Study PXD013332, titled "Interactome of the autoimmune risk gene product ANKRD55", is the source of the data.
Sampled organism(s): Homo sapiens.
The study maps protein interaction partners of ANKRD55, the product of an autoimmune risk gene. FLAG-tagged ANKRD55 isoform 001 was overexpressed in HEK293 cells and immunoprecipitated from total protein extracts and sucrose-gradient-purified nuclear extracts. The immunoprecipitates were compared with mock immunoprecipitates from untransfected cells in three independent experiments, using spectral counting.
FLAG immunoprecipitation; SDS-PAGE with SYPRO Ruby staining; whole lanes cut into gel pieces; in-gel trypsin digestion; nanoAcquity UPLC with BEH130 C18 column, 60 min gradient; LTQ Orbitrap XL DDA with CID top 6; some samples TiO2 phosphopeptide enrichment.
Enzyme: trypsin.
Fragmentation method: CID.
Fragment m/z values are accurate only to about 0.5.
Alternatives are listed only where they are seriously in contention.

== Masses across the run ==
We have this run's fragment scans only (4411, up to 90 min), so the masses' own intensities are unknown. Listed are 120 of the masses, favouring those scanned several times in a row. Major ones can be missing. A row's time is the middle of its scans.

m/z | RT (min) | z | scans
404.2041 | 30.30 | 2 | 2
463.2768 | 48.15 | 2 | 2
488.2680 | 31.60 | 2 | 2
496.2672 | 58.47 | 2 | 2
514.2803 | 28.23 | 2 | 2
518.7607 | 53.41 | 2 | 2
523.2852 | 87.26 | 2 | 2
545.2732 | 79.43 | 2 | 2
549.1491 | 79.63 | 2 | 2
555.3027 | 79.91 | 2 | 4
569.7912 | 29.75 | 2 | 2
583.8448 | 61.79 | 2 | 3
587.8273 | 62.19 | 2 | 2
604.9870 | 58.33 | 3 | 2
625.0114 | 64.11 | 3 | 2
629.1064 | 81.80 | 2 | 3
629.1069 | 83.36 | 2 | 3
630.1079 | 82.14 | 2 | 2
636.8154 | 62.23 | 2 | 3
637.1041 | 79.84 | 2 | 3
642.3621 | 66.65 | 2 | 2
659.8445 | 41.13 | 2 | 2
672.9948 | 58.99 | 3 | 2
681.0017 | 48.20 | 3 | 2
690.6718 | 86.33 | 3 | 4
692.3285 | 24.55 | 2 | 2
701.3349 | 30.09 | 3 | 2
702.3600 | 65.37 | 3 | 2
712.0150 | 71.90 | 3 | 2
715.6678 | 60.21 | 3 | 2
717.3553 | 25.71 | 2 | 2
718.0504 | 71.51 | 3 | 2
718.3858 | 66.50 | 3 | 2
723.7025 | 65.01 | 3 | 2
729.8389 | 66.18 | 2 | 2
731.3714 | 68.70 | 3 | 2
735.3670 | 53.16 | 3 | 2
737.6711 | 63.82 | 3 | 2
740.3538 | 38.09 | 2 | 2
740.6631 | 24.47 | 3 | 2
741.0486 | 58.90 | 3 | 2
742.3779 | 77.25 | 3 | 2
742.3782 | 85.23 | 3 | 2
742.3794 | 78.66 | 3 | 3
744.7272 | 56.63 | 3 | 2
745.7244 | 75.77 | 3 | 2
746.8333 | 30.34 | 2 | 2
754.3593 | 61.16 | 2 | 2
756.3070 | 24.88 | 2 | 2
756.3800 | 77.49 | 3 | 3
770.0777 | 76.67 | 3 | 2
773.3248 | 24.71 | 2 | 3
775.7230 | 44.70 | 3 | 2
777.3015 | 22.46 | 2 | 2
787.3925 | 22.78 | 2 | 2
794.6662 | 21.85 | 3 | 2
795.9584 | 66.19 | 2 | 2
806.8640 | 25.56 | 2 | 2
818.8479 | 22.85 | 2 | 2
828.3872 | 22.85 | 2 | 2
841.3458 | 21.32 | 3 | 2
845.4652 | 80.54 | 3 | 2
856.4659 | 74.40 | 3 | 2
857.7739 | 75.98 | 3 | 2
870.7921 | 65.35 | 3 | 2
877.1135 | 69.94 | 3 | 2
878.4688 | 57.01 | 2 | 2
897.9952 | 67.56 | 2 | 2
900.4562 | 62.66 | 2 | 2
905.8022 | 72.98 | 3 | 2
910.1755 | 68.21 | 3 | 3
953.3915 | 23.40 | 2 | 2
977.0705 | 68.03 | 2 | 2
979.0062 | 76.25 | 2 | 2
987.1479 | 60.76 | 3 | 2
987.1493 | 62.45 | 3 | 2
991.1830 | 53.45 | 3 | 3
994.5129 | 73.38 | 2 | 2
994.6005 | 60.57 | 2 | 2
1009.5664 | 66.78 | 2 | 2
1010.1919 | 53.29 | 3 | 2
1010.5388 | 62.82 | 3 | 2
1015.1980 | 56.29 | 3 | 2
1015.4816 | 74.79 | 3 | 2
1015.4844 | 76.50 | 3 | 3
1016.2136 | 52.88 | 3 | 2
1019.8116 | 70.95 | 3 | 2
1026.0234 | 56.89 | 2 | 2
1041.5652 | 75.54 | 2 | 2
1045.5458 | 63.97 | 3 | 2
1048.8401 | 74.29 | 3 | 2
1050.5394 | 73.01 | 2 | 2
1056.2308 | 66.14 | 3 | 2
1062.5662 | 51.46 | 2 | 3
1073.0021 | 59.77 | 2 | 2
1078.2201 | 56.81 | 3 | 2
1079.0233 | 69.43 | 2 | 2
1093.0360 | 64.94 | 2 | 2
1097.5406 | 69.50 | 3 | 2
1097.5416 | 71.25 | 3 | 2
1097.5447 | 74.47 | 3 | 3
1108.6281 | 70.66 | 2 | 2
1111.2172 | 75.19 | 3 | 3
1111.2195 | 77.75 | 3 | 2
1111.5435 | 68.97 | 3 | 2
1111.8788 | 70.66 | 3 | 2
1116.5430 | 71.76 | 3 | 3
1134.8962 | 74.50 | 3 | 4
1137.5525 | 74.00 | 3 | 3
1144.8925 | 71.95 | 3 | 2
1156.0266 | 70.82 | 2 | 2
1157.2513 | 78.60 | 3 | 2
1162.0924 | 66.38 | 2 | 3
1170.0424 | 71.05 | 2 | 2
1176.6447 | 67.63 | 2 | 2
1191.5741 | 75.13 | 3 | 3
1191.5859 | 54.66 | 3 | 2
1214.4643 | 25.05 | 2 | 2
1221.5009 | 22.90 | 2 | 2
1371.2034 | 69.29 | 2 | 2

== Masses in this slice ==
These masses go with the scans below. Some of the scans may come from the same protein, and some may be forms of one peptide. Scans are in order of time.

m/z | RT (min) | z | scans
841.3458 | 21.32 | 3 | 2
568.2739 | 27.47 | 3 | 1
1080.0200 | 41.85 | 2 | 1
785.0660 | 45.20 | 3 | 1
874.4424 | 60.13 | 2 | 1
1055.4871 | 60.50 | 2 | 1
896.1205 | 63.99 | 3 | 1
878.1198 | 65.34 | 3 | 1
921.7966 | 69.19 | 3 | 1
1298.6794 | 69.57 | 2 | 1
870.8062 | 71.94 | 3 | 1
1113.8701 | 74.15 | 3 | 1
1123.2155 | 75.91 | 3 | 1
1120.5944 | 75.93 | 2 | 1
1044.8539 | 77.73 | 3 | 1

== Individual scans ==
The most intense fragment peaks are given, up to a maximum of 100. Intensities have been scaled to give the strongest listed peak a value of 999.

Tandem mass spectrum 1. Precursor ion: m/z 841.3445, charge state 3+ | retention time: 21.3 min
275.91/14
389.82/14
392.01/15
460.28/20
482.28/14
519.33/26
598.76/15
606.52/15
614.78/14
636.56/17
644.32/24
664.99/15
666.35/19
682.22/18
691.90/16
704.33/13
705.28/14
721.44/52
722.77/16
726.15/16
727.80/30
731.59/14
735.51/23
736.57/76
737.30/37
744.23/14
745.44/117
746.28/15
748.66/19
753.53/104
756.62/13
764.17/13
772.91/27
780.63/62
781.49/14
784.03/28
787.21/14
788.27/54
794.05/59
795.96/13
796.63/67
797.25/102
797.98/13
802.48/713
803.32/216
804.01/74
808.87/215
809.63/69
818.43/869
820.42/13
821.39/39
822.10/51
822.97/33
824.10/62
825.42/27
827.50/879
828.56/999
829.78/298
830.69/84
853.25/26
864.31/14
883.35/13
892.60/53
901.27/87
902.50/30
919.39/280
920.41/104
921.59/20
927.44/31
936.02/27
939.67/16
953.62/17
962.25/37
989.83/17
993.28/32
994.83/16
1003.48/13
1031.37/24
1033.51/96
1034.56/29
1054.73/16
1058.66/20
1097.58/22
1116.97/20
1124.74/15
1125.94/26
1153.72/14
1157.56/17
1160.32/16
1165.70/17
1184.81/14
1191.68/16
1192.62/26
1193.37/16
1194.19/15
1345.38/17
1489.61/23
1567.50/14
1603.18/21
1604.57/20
Annotation: -
Proposed peptides: not identified

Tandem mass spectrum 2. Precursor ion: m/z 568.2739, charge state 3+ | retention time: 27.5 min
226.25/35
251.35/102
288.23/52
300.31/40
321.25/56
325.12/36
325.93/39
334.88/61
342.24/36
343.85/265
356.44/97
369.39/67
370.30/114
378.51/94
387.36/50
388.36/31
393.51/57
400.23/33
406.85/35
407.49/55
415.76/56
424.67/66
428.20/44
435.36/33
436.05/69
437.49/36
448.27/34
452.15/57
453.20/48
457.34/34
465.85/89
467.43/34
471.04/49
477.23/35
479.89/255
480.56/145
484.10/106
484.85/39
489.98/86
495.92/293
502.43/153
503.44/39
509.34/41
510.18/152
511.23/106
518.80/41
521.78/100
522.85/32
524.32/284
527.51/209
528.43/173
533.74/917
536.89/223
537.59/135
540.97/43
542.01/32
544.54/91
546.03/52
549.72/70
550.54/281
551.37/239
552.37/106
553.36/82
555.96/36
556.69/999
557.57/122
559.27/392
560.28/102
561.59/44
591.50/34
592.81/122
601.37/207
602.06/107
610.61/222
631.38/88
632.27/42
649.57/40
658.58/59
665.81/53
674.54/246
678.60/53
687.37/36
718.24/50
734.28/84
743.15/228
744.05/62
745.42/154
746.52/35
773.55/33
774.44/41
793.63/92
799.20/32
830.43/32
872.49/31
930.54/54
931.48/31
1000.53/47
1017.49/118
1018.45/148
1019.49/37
Annotation:
- 343.85: b6++
- 356.44: y3
- 370.30: b3-H2O
- 465.85: y8++
- 479.89: b9++
- 495.92: b13+++
- 502.43: b4
- 503.44: b4 isotope
- 533.74: b14+++
- 536.89: b10++
- 601.37: y11++ or b11-H2O++
- 610.61: b11++
- 631.38: y5
- 632.27: y5 isotope
- 674.54: b12++
- 743.15: b13++
- 745.42: y6
- 746.52: y6 isotope
- 773.55: b7
- 830.43: b8
- 930.54: y8
- 931.48: y8 isotope
- 1017.49: y9
Proposed peptides:
* HLHNPSSGQNFQHLS, probability 0.99
From: Ankyrin repeat domain-containing protein 55 (ANKRD55, Q3KP44)

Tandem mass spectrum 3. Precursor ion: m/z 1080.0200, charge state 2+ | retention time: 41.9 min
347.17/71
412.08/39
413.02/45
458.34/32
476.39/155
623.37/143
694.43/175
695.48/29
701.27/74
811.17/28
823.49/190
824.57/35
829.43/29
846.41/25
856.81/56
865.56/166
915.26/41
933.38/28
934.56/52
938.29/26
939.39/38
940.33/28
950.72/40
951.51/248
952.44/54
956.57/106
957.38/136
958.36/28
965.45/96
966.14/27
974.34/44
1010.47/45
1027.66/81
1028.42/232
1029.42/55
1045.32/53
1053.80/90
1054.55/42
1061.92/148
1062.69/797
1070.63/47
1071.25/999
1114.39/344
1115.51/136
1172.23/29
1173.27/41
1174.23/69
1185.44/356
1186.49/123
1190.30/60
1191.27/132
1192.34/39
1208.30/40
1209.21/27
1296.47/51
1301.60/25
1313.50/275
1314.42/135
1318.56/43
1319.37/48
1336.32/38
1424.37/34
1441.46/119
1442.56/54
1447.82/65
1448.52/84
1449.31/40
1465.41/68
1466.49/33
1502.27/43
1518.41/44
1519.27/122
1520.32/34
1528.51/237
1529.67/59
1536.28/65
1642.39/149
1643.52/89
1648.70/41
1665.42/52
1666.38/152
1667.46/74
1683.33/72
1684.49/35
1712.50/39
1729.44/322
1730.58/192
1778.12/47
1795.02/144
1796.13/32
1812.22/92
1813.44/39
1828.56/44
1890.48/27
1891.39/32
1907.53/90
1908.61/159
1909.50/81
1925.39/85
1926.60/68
Annotation:
- 347.17: y3
- 412.08: b4-H2O
- 413.02: b4-NH3
- 476.39: y4
- 623.37: y5
- 694.43: y6
- 695.48: y6 isotope
- 701.27: b7-NH3
- 823.49: y7
- 824.57: y7 isotope
- 829.43: b8-NH3
- 846.41: b8
- 865.56: y15++
- 933.38: y8-H2O
- 951.51: y8
- 952.44: y8 isotope
- 957.38: b9-NH3
- 958.36: b9-NH3 isotope
- 965.45: y17++
- 974.34: b9
- 1028.42: b10-NH3
- 1029.42: b10-NH3 isotope
- 1045.32: b10
- 1071.25: precursor-H2O++
- 1114.39: y9
- 1115.51: y9 isotope
- 1185.44: y10
- 1186.49: y10 isotope
- 1190.30: b11-H2O
- 1191.27: b11-NH3
- 1192.34: b11-NH3 isotope
- 1208.30: b11
- 1209.21: b11 isotope
- 1296.47: y11-NH3
- 1313.50: y11
- 1314.42: y11 isotope
- 1318.56: b12-H2O
- 1319.37: b12-NH3
- 1336.32: b12
- 1441.46: y12
- 1442.56: y12 isotope
- 1448.52: b13-NH3
- 1465.41: b13
- 1466.49: b13 isotope
- 1518.41: b14-H2O
- 1528.51: y13
- 1529.67: y13 isotope
- 1642.39: y14
- 1643.52: y14 isotope
- 1729.44: y15
- 1730.58: y15 isotope
- 1908.61: b17-NH3
- 1909.50: b17-NH3 isotope
Proposed peptides:
* QTTVSNSQQAYQEAFEISK, probability 0.99
From: 14-3-3 protein beta/alpha (YWHAB, P31946)

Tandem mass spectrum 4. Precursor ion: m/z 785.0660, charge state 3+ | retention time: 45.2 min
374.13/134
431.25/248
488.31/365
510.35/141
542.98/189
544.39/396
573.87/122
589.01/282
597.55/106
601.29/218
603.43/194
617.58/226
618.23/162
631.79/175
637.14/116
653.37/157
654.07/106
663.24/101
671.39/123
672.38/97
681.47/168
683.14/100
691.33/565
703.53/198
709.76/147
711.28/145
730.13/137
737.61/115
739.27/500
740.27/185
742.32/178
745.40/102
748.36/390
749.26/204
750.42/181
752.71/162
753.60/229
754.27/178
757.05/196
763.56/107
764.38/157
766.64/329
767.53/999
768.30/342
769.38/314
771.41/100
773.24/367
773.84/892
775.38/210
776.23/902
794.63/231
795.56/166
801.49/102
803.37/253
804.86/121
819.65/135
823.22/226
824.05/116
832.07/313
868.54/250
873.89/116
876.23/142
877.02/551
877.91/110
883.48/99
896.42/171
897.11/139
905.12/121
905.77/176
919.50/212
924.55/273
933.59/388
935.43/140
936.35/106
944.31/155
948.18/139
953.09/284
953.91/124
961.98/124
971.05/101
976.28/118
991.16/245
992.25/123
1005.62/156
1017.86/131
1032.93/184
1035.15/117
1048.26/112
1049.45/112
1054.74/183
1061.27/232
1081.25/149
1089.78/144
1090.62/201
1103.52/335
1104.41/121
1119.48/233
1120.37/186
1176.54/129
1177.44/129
Annotation: -
Proposed peptides: unidentified

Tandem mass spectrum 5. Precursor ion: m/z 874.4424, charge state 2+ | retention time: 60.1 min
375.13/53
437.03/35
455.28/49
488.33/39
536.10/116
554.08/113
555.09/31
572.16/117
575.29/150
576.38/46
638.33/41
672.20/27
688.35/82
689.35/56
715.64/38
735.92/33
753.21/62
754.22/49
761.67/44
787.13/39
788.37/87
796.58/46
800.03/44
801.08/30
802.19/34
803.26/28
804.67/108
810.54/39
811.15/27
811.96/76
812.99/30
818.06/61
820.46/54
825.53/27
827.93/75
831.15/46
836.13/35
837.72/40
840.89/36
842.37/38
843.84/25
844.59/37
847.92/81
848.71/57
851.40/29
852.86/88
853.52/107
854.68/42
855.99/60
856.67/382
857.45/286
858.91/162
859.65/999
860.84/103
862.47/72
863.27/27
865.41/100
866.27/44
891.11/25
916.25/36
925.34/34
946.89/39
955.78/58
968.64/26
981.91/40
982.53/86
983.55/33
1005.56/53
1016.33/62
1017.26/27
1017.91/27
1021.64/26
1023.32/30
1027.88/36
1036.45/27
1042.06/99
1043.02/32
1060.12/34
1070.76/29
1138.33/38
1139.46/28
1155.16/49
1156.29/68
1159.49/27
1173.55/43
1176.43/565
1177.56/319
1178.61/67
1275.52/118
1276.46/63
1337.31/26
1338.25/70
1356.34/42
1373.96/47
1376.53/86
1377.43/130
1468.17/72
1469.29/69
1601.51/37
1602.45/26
Annotation:
- 375.13: y3
- 488.33: y4
- 554.08: b5-H2O
- 555.09: b5-H2O isotope
- 572.16: b5
- 575.29: y5
- 576.38: y5 isotope
- 688.35: y6
- 865.41: precursor-H2O++
- 1159.49: y10-NH3
- 1173.55: b10
- 1176.43: y10
- 1177.56: y10 isotope
- 1275.52: y11
- 1276.46: y11 isotope
- 1376.53: y12
Proposed peptides:
* ELETVC(cam)NDVLSLLDK, probability 0.99
From: 14-3-3 protein eta (YWHAH, Q04917)

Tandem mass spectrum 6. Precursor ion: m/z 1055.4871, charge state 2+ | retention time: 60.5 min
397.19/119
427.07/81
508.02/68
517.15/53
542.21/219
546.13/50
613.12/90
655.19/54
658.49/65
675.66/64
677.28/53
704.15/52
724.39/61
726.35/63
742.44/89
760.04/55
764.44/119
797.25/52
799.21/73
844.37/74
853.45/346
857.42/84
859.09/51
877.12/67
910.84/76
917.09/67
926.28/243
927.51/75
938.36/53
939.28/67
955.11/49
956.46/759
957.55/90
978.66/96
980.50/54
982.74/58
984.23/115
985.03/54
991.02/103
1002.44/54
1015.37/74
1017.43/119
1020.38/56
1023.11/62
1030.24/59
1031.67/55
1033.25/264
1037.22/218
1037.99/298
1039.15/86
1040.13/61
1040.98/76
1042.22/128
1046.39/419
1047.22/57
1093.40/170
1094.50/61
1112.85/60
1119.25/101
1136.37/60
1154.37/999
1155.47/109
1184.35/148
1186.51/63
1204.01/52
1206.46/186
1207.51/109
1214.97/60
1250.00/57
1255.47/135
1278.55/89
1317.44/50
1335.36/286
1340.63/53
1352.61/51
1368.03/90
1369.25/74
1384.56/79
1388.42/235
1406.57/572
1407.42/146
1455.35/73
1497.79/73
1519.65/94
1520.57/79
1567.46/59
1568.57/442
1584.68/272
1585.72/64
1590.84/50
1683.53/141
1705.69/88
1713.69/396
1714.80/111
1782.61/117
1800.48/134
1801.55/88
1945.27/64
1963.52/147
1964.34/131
Annotation:
- 397.19: y3
- 427.07: b4
- 508.02: y4-H2O
- 542.21: b5
- 613.12: b6
- 655.19: y5
- 726.35: b7
- 742.44: y6
- 797.25: b8
- 910.84: y16++
- 926.28: b9
- 938.36: y8-H2O
- 939.28: y8-NH3
- 956.46: y8
- 957.55: y8 isotope
- 984.23: y17++
- 1046.39: precursor-H2O++
- 1136.37: b11-H2O
- 1154.37: b11
- 1155.47: b11 isotope
- 1184.35: y10
- 1255.47: b12
- 1340.63: a13
- 1384.56: y12
- 1497.79: y13
- 1568.57: y14
- 1584.68: b15
- 1585.72: b15 isotope
- 1683.53: y15
- 1713.69: b16
- 1714.80: b16 isotope
- 1782.61: b17-H2O
- 1800.48: b17
- 1801.55: b17 isotope
- 1963.52: b18
- 1964.34: b18 isotope
Proposed peptides:
* AAFDDAIAELDTLSEESYK with a sodium ion in place of a proton (+21.982 Da) (unlocalised), probability 0.90
From: 14-3-3 protein epsilon (YWHAE, P62258)

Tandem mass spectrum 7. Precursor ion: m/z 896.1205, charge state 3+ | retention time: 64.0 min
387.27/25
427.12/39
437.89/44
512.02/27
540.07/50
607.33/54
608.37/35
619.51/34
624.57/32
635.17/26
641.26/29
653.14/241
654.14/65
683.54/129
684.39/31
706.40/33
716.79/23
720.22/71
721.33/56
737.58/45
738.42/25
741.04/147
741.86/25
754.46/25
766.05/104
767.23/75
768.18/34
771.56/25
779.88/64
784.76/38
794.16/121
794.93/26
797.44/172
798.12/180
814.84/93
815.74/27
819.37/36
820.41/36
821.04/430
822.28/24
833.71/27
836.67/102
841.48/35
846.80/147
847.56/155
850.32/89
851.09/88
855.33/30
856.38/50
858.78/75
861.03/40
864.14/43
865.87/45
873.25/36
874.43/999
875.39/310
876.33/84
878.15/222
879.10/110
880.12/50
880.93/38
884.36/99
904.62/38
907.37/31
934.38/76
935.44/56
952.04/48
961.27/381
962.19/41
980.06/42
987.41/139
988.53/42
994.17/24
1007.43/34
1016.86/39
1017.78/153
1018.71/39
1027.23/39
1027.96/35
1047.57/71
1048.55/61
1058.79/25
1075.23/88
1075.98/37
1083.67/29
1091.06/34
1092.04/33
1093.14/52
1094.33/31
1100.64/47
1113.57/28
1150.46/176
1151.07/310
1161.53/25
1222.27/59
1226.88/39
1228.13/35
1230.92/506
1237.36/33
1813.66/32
Annotation:
- 387.27: b3
- 653.14: b5
- 654.14: b5 isotope
- 683.54: y13++
- 706.40: y7
- 741.04: y14++
- 766.05: b6
- 794.16: b13++
- 797.44: y15++
- 814.84: y22-H2O+++
- 821.04: y22+++
- 846.80: y16++
- 850.32: b14++
- 856.38: y9-H2O
- 874.43: y9
- 875.39: y9 isotope
- 904.62: y17++
- 961.27: y18++
- 987.41: y10
- 988.53: y10 isotope
- 1017.78: y19++ or b18-H2O++
- 1075.23: y20++
- 1100.64: y11
- 1151.07: y21++
- 1230.92: y22++
Proposed peptides:
* LIC(cam)C(triox)DILDVLDKHLIPAANTGESK, probability 0.90
From: 14-3-3 protein epsilon (YWHAE, P62258)

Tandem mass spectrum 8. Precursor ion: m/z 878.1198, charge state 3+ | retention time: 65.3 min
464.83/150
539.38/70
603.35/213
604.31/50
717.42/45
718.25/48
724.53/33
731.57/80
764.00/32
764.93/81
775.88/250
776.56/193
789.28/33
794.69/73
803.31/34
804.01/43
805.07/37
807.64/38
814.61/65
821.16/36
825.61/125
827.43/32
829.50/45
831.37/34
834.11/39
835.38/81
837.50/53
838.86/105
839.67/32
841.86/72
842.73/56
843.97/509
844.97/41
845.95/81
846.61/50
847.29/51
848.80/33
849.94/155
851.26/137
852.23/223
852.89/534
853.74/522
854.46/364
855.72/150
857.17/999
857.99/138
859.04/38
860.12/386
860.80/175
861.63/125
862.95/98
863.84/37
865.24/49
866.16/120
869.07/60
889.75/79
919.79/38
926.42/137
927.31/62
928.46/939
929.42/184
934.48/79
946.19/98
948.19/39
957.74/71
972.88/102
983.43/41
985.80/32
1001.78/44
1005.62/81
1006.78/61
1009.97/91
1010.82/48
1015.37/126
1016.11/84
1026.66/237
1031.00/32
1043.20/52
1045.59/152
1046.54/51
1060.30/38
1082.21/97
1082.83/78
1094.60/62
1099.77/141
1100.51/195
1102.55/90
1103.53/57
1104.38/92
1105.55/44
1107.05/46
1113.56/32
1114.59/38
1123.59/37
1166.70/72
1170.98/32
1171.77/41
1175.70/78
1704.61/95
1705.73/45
Annotation: -
Proposed peptides: unassigned

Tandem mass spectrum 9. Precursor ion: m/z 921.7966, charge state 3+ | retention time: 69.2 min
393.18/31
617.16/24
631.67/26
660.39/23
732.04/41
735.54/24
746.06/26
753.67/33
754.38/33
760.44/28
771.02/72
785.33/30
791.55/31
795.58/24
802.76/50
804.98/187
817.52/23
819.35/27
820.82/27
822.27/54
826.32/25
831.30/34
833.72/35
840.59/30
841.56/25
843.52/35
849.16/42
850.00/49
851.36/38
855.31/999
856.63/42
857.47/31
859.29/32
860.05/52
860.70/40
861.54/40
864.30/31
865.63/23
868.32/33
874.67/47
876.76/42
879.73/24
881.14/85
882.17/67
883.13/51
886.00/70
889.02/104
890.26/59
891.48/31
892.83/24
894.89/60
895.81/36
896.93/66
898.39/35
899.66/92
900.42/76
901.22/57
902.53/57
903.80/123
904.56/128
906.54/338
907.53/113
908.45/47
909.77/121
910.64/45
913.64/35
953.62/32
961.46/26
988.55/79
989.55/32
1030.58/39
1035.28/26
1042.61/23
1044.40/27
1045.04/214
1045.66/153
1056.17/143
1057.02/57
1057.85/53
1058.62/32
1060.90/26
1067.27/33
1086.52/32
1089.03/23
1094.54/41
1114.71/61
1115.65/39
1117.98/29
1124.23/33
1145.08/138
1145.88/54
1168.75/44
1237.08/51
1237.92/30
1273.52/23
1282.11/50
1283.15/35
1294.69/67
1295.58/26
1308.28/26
Annotation:
- 899.66: y19-H2O++
- 1045.04: b22++
- 1145.08: b24++
Proposed peptides:
* GVTSSQEGTTVVSSGITGIPETSISGPSK, probability 0.45
From: Mucin-19 (MUC19, Q7Z5P9), if the peptide is right

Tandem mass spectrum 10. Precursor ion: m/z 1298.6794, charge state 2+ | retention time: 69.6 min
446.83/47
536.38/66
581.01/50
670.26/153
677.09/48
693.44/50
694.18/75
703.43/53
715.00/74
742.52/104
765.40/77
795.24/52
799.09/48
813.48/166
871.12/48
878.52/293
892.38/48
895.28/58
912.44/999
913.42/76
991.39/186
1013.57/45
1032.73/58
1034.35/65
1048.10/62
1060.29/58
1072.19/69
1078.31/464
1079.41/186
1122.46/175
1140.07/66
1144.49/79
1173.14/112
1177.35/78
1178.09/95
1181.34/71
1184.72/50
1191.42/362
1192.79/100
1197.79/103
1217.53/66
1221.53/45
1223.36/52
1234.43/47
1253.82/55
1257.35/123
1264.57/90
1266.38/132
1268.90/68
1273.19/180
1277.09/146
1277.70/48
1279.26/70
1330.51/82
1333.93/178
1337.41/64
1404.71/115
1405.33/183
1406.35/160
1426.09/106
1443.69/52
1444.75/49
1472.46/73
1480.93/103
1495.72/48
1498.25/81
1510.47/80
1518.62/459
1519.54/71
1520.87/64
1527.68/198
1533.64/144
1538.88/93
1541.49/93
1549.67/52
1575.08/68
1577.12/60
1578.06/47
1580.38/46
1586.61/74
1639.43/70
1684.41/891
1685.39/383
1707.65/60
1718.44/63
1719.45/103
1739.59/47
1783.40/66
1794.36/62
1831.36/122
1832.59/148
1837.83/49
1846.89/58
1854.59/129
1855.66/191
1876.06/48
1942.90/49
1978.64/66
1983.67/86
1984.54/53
Annotation:
- 765.40: y6
- 795.24: b7-H2O
- 813.48: b7
- 878.52: y7
- 892.38: y15++
- 895.28: b8-NH3
- 912.44: b8
- 913.42: b8 isotope
- 991.39: y8
- 1078.31: y9
- 1079.41: y9 isotope
- 1191.42: y10 or b10
- 1405.33: b12
- 1406.35: b12 isotope
- 1518.62: b13
- 1519.54: b13 isotope
- 1533.64: y13
- 1684.41: y14
- 1685.39: y14 isotope
- 1837.83: y16-NH3
- 1854.59: y16
- 1983.67: y17
- 1984.54: y17 isotope
Proposed peptides:
* IEKELEAVC(triox)QDVLSLLDNYLIK, probability 0.90
From: 14-3-3 protein gamma (YWHAG, P61981)

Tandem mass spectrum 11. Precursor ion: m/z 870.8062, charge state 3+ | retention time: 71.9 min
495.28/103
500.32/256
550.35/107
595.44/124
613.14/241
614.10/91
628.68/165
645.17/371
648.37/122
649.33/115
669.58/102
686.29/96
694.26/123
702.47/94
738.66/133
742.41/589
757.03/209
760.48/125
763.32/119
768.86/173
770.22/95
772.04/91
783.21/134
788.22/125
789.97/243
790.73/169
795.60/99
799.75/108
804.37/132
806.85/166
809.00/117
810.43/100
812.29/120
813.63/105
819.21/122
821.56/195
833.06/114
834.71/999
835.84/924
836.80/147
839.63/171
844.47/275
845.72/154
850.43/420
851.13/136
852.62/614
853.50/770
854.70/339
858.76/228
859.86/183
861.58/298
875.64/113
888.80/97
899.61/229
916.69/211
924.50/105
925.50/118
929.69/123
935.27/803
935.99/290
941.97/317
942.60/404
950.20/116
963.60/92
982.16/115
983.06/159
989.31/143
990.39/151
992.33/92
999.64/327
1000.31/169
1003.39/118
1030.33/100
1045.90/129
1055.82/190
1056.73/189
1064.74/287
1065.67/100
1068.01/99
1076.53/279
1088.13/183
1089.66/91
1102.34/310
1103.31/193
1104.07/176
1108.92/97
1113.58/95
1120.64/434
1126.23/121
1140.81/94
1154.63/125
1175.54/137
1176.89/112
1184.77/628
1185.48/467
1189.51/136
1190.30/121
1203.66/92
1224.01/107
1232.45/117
Annotation:
- 500.32: b4
- 645.17: y11++
- 648.37: y5
- 702.47: y12++ or b12-H2O++
- 742.41: b6
- 834.71: y14++
- 924.50: b16++ or b8-H2O
- 935.27: y16++
- 942.60: b8
- 982.16: b17++
- 999.64: y17++
- 1076.53: y9 or b9-NH3
- 1120.64: y19++
- 1184.77: y20++
Proposed peptides:
* IEKELETVC(triox)NDVLSLLDKFLIK, probability 0.85
From: 14-3-3 protein eta (YWHAH, Q04917)

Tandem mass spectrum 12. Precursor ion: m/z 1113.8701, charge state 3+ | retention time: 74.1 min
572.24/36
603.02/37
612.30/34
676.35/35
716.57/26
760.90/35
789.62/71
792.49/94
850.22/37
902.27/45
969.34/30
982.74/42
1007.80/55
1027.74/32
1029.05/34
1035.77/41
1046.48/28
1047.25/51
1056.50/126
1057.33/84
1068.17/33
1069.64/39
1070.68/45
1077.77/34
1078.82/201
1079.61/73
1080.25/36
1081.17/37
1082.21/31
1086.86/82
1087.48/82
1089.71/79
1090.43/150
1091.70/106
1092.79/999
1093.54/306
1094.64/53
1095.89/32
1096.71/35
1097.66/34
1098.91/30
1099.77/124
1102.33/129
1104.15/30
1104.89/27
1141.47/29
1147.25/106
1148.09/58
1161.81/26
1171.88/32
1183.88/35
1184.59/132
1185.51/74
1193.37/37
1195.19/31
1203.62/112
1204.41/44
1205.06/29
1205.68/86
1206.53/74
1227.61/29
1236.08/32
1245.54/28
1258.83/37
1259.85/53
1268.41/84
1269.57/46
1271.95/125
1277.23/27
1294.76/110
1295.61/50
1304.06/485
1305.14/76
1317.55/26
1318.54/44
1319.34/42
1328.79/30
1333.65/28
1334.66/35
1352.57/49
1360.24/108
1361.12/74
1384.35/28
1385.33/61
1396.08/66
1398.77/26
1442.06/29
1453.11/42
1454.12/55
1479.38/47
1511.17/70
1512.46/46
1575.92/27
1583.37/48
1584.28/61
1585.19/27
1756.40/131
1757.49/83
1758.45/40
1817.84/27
Annotation:
- 676.35: y5
- 792.49: y13++
- 1056.50: y27+++
- 1078.82: y18++
- 1090.43: y9
- 1147.25: y19++
- 1184.59: b11
- 1185.51: b11 isotope
- 1203.62: y20++
- 1205.68: y10
- 1206.53: y10 isotope
- 1268.41: y21++
- 1294.76: y22-H2O++
- 1304.06: y22++
- 1333.65: y11
- 1360.24: y23++
- 1453.11: y25++
- 1583.37: b28++
- 1584.28: y27++
Proposed peptides:
* TAFDDAIAELDTLNEDSYKDSTLIM(ox)QLLR, carrying a sodium ion in place of a proton (+21.982 Da) at an undetermined site, probability 0.90
From: 14-3-3 protein gamma (YWHAG, P61981)

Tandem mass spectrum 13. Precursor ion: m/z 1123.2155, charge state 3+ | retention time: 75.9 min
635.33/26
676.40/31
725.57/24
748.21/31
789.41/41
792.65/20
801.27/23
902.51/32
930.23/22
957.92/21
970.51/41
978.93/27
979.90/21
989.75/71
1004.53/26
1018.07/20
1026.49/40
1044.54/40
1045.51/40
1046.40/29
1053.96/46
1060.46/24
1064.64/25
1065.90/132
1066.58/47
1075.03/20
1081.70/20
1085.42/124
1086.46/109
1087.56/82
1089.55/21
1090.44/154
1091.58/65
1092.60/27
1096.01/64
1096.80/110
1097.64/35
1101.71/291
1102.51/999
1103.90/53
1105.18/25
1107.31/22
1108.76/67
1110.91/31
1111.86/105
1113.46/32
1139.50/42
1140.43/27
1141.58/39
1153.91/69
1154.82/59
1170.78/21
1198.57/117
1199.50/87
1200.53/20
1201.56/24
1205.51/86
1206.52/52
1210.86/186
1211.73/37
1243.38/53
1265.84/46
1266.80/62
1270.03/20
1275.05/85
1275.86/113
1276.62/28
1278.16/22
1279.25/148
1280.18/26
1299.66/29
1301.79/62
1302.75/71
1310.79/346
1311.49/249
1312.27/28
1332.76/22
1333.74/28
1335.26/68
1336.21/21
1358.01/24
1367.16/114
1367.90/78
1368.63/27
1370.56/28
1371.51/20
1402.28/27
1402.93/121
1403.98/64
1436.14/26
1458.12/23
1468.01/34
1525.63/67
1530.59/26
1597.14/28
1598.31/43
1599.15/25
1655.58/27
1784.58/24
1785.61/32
Annotation:
- 676.40: y5
- 748.21: b7
- 789.41: y6
- 902.51: y7
- 1065.90: y27+++
- 1085.42: y18++
- 1090.44: y9
- 1091.58: y9 isotope
- 1153.91: y19++
- 1198.57: b11
- 1199.50: b11 isotope
- 1205.51: y10
- 1206.52: y10 isotope
- 1210.86: y20++
- 1275.05: y21++
- 1310.79: y22++
- 1333.74: y11
- 1367.16: y23++
- 1402.93: y24++
- 1598.31: y27++
- 1655.58: b15
- 1784.58: b16
- 1785.61: b16 isotope
Proposed peptides:
* TAFDEAIAELDTLNEESYKDSTLIM(ox)QLLR with a sodium ion in place of a proton (+21.982 Da); the site is not settled, probability 0.90
From: 14-3-3 protein beta/alpha (YWHAB, P31946)

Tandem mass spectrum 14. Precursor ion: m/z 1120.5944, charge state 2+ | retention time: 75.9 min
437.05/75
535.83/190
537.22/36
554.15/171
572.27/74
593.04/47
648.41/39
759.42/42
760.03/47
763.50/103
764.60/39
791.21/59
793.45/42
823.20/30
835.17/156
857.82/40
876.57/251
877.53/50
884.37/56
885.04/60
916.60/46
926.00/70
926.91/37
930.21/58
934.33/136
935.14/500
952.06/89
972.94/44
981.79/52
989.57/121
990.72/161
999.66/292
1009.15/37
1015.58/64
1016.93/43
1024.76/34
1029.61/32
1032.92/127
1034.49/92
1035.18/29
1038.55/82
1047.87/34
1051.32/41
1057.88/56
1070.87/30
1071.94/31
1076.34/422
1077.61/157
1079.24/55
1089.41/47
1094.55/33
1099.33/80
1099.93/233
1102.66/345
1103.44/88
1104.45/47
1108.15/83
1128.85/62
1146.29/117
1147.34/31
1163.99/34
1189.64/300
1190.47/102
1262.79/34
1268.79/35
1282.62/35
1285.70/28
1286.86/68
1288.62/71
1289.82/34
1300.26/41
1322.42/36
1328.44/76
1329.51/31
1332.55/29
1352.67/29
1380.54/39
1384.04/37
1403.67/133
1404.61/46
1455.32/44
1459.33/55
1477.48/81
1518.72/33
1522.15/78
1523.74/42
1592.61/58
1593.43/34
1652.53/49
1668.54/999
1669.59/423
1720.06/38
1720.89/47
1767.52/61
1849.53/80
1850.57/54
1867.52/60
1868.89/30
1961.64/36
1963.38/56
Against scan 11, the neutral mass is about 370.22 Da lighter. Recurring here: that scan's y5, y14++ and y17++. Shifted by that mass: that scan's b8 to 572.27 (b5 here).
Annotation:
- 554.15: b5-H2O
- 572.27: b5
- 648.41: y5
- 759.42: y13++
- 763.50: y6
- 764.60: y6 isotope
- 835.17: y14++
- 876.57: y7
- 877.53: y7 isotope
- 884.37: y15++
- 934.33: b8-H2O or b16++
- 935.14: y16++ or b8-NH3
- 952.06: b8
- 989.57: y8
- 990.72: y17-H2O++ or b17++
- 999.66: y17++
- 1038.55: b18-H2O++
- 1051.32: b9
- 1076.34: y9
- 1146.29: b10-H2O
- 1189.64: y10
- 1190.47: y10 isotope
- 1288.62: y11
- 1289.82: y11 isotope
- 1403.67: y12
- 1404.61: y12 isotope
- 1477.48: b13
- 1592.61: b14
- 1593.43: b14 isotope
- 1668.54: y14
- 1669.59: y14 isotope
- 1720.89: b15
- 1868.89: y16
Proposed peptides:
* ELETVC(triox)NDVLSLLDKFLIK, probability 0.90
From: 14-3-3 protein eta (YWHAH, Q04917)

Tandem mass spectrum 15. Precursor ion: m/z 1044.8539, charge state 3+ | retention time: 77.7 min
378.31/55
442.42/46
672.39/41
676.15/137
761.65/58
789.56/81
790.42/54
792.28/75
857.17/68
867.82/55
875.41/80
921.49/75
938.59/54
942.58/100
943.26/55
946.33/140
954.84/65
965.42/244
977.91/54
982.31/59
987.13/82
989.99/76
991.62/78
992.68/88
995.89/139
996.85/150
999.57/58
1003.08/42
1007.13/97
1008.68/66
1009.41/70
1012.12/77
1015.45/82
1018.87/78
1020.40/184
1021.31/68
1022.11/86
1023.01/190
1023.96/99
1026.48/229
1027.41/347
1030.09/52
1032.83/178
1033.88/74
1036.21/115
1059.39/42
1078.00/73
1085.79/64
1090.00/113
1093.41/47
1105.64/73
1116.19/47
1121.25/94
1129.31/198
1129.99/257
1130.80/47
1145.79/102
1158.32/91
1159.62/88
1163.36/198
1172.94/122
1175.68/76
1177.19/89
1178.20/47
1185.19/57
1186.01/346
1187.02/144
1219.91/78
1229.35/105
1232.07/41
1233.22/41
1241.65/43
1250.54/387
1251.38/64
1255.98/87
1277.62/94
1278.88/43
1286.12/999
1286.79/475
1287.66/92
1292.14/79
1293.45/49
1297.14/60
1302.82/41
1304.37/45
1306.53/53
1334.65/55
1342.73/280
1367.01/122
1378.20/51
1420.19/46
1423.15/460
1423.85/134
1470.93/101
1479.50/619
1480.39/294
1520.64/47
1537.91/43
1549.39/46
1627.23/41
Annotation:
- 378.31: b3
- 676.15: y5
- 789.56: y6
- 875.41: b8
- 921.49: y15++
- 965.42: y16++
- 995.89: y26+++
- 1116.19: b20++
- 1129.99: y19++
- 1172.94: b21++
- 1177.19: y20-H2O++
- 1186.01: y20++
- 1229.35: b22++
- 1250.54: y21++
- 1286.12: y22++
- 1302.82: b23++
- 1342.73: y23++
- 1367.01: b24++
- 1378.20: y24++
- 1423.15: b25++
- 1470.93: b26-H2O++
- 1479.50: b26++
Proposed peptides:
* FDDAIAELDTLSEESYKDSTLIM(ox)QLLR, probability 0.99
From: 14-3-3 protein epsilon (YWHAE, P62258)

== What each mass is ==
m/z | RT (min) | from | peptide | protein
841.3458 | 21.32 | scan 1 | unlabelled | -
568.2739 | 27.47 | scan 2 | HLHNPSSGQNFQHLS | ANKRD55
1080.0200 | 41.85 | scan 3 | QTTVSNSQQAYQEAFEISK | YWHAB
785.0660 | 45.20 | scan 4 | unlabelled | -
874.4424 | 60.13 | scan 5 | ELETVC(cam)NDVLSLLDK | YWHAH
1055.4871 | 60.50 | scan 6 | AAFDDAIAELDTLSEESYK and a sodium ion in place of a proton (+21.982 Da), position not fixed by the fragments | YWHAE
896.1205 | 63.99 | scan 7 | LIC(cam)C(triox)DILDVLDKHLIPAANTGESK | YWHAE
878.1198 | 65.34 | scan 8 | unlabelled | -
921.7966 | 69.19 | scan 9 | GVTSSQEGTTVVSSGITGIPETSISGPSK (only a guess) | MUC19, if the peptide is right
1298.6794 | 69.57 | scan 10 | IEKELEAVC(triox)QDVLSLLDNYLIK | YWHAG
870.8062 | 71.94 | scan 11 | IEKELETVC(triox)NDVLSLLDKFLIK | YWHAH
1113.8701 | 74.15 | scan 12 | TAFDDAIAELDTLNEDSYKDSTLIM(ox)QLLR, carrying a sodium ion in place of a proton (+21.982 Da) at an undetermined site | YWHAG
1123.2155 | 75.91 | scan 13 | TAFDEAIAELDTLNEESYKDSTLIM(ox)QLLR, carrying a sodium ion in place of a proton (+21.982 Da) at an undetermined site | YWHAB
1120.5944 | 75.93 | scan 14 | ELETVC(triox)NDVLSLLDKFLIK | YWHAH
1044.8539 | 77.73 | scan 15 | FDDAIAELDTLSEESYKDSTLIM(ox)QLLR | YWHAE

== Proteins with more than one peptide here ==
- Scans 3 and 13: 2 peptides of 14-3-3 protein beta/alpha (YWHAB, P31946). These scans cover residues 141-159 and 196-224 of its 246 residues.
- Scans 5, 11 and 14: 3 peptides of 14-3-3 protein eta (YWHAH, Q04917). These scans cover residues 89-110 of its 246 residues.
- Scans 6, 7 and 15: 3 peptides of 14-3-3 protein epsilon (YWHAE, P62258). These scans cover residues 95-118 and 197-225 of its 255 residues.
- Scans 10 and 12: 2 peptides of 14-3-3 protein gamma (YWHAG, P61981). These scans cover residues 89-110 and 199-227 of its 247 residues.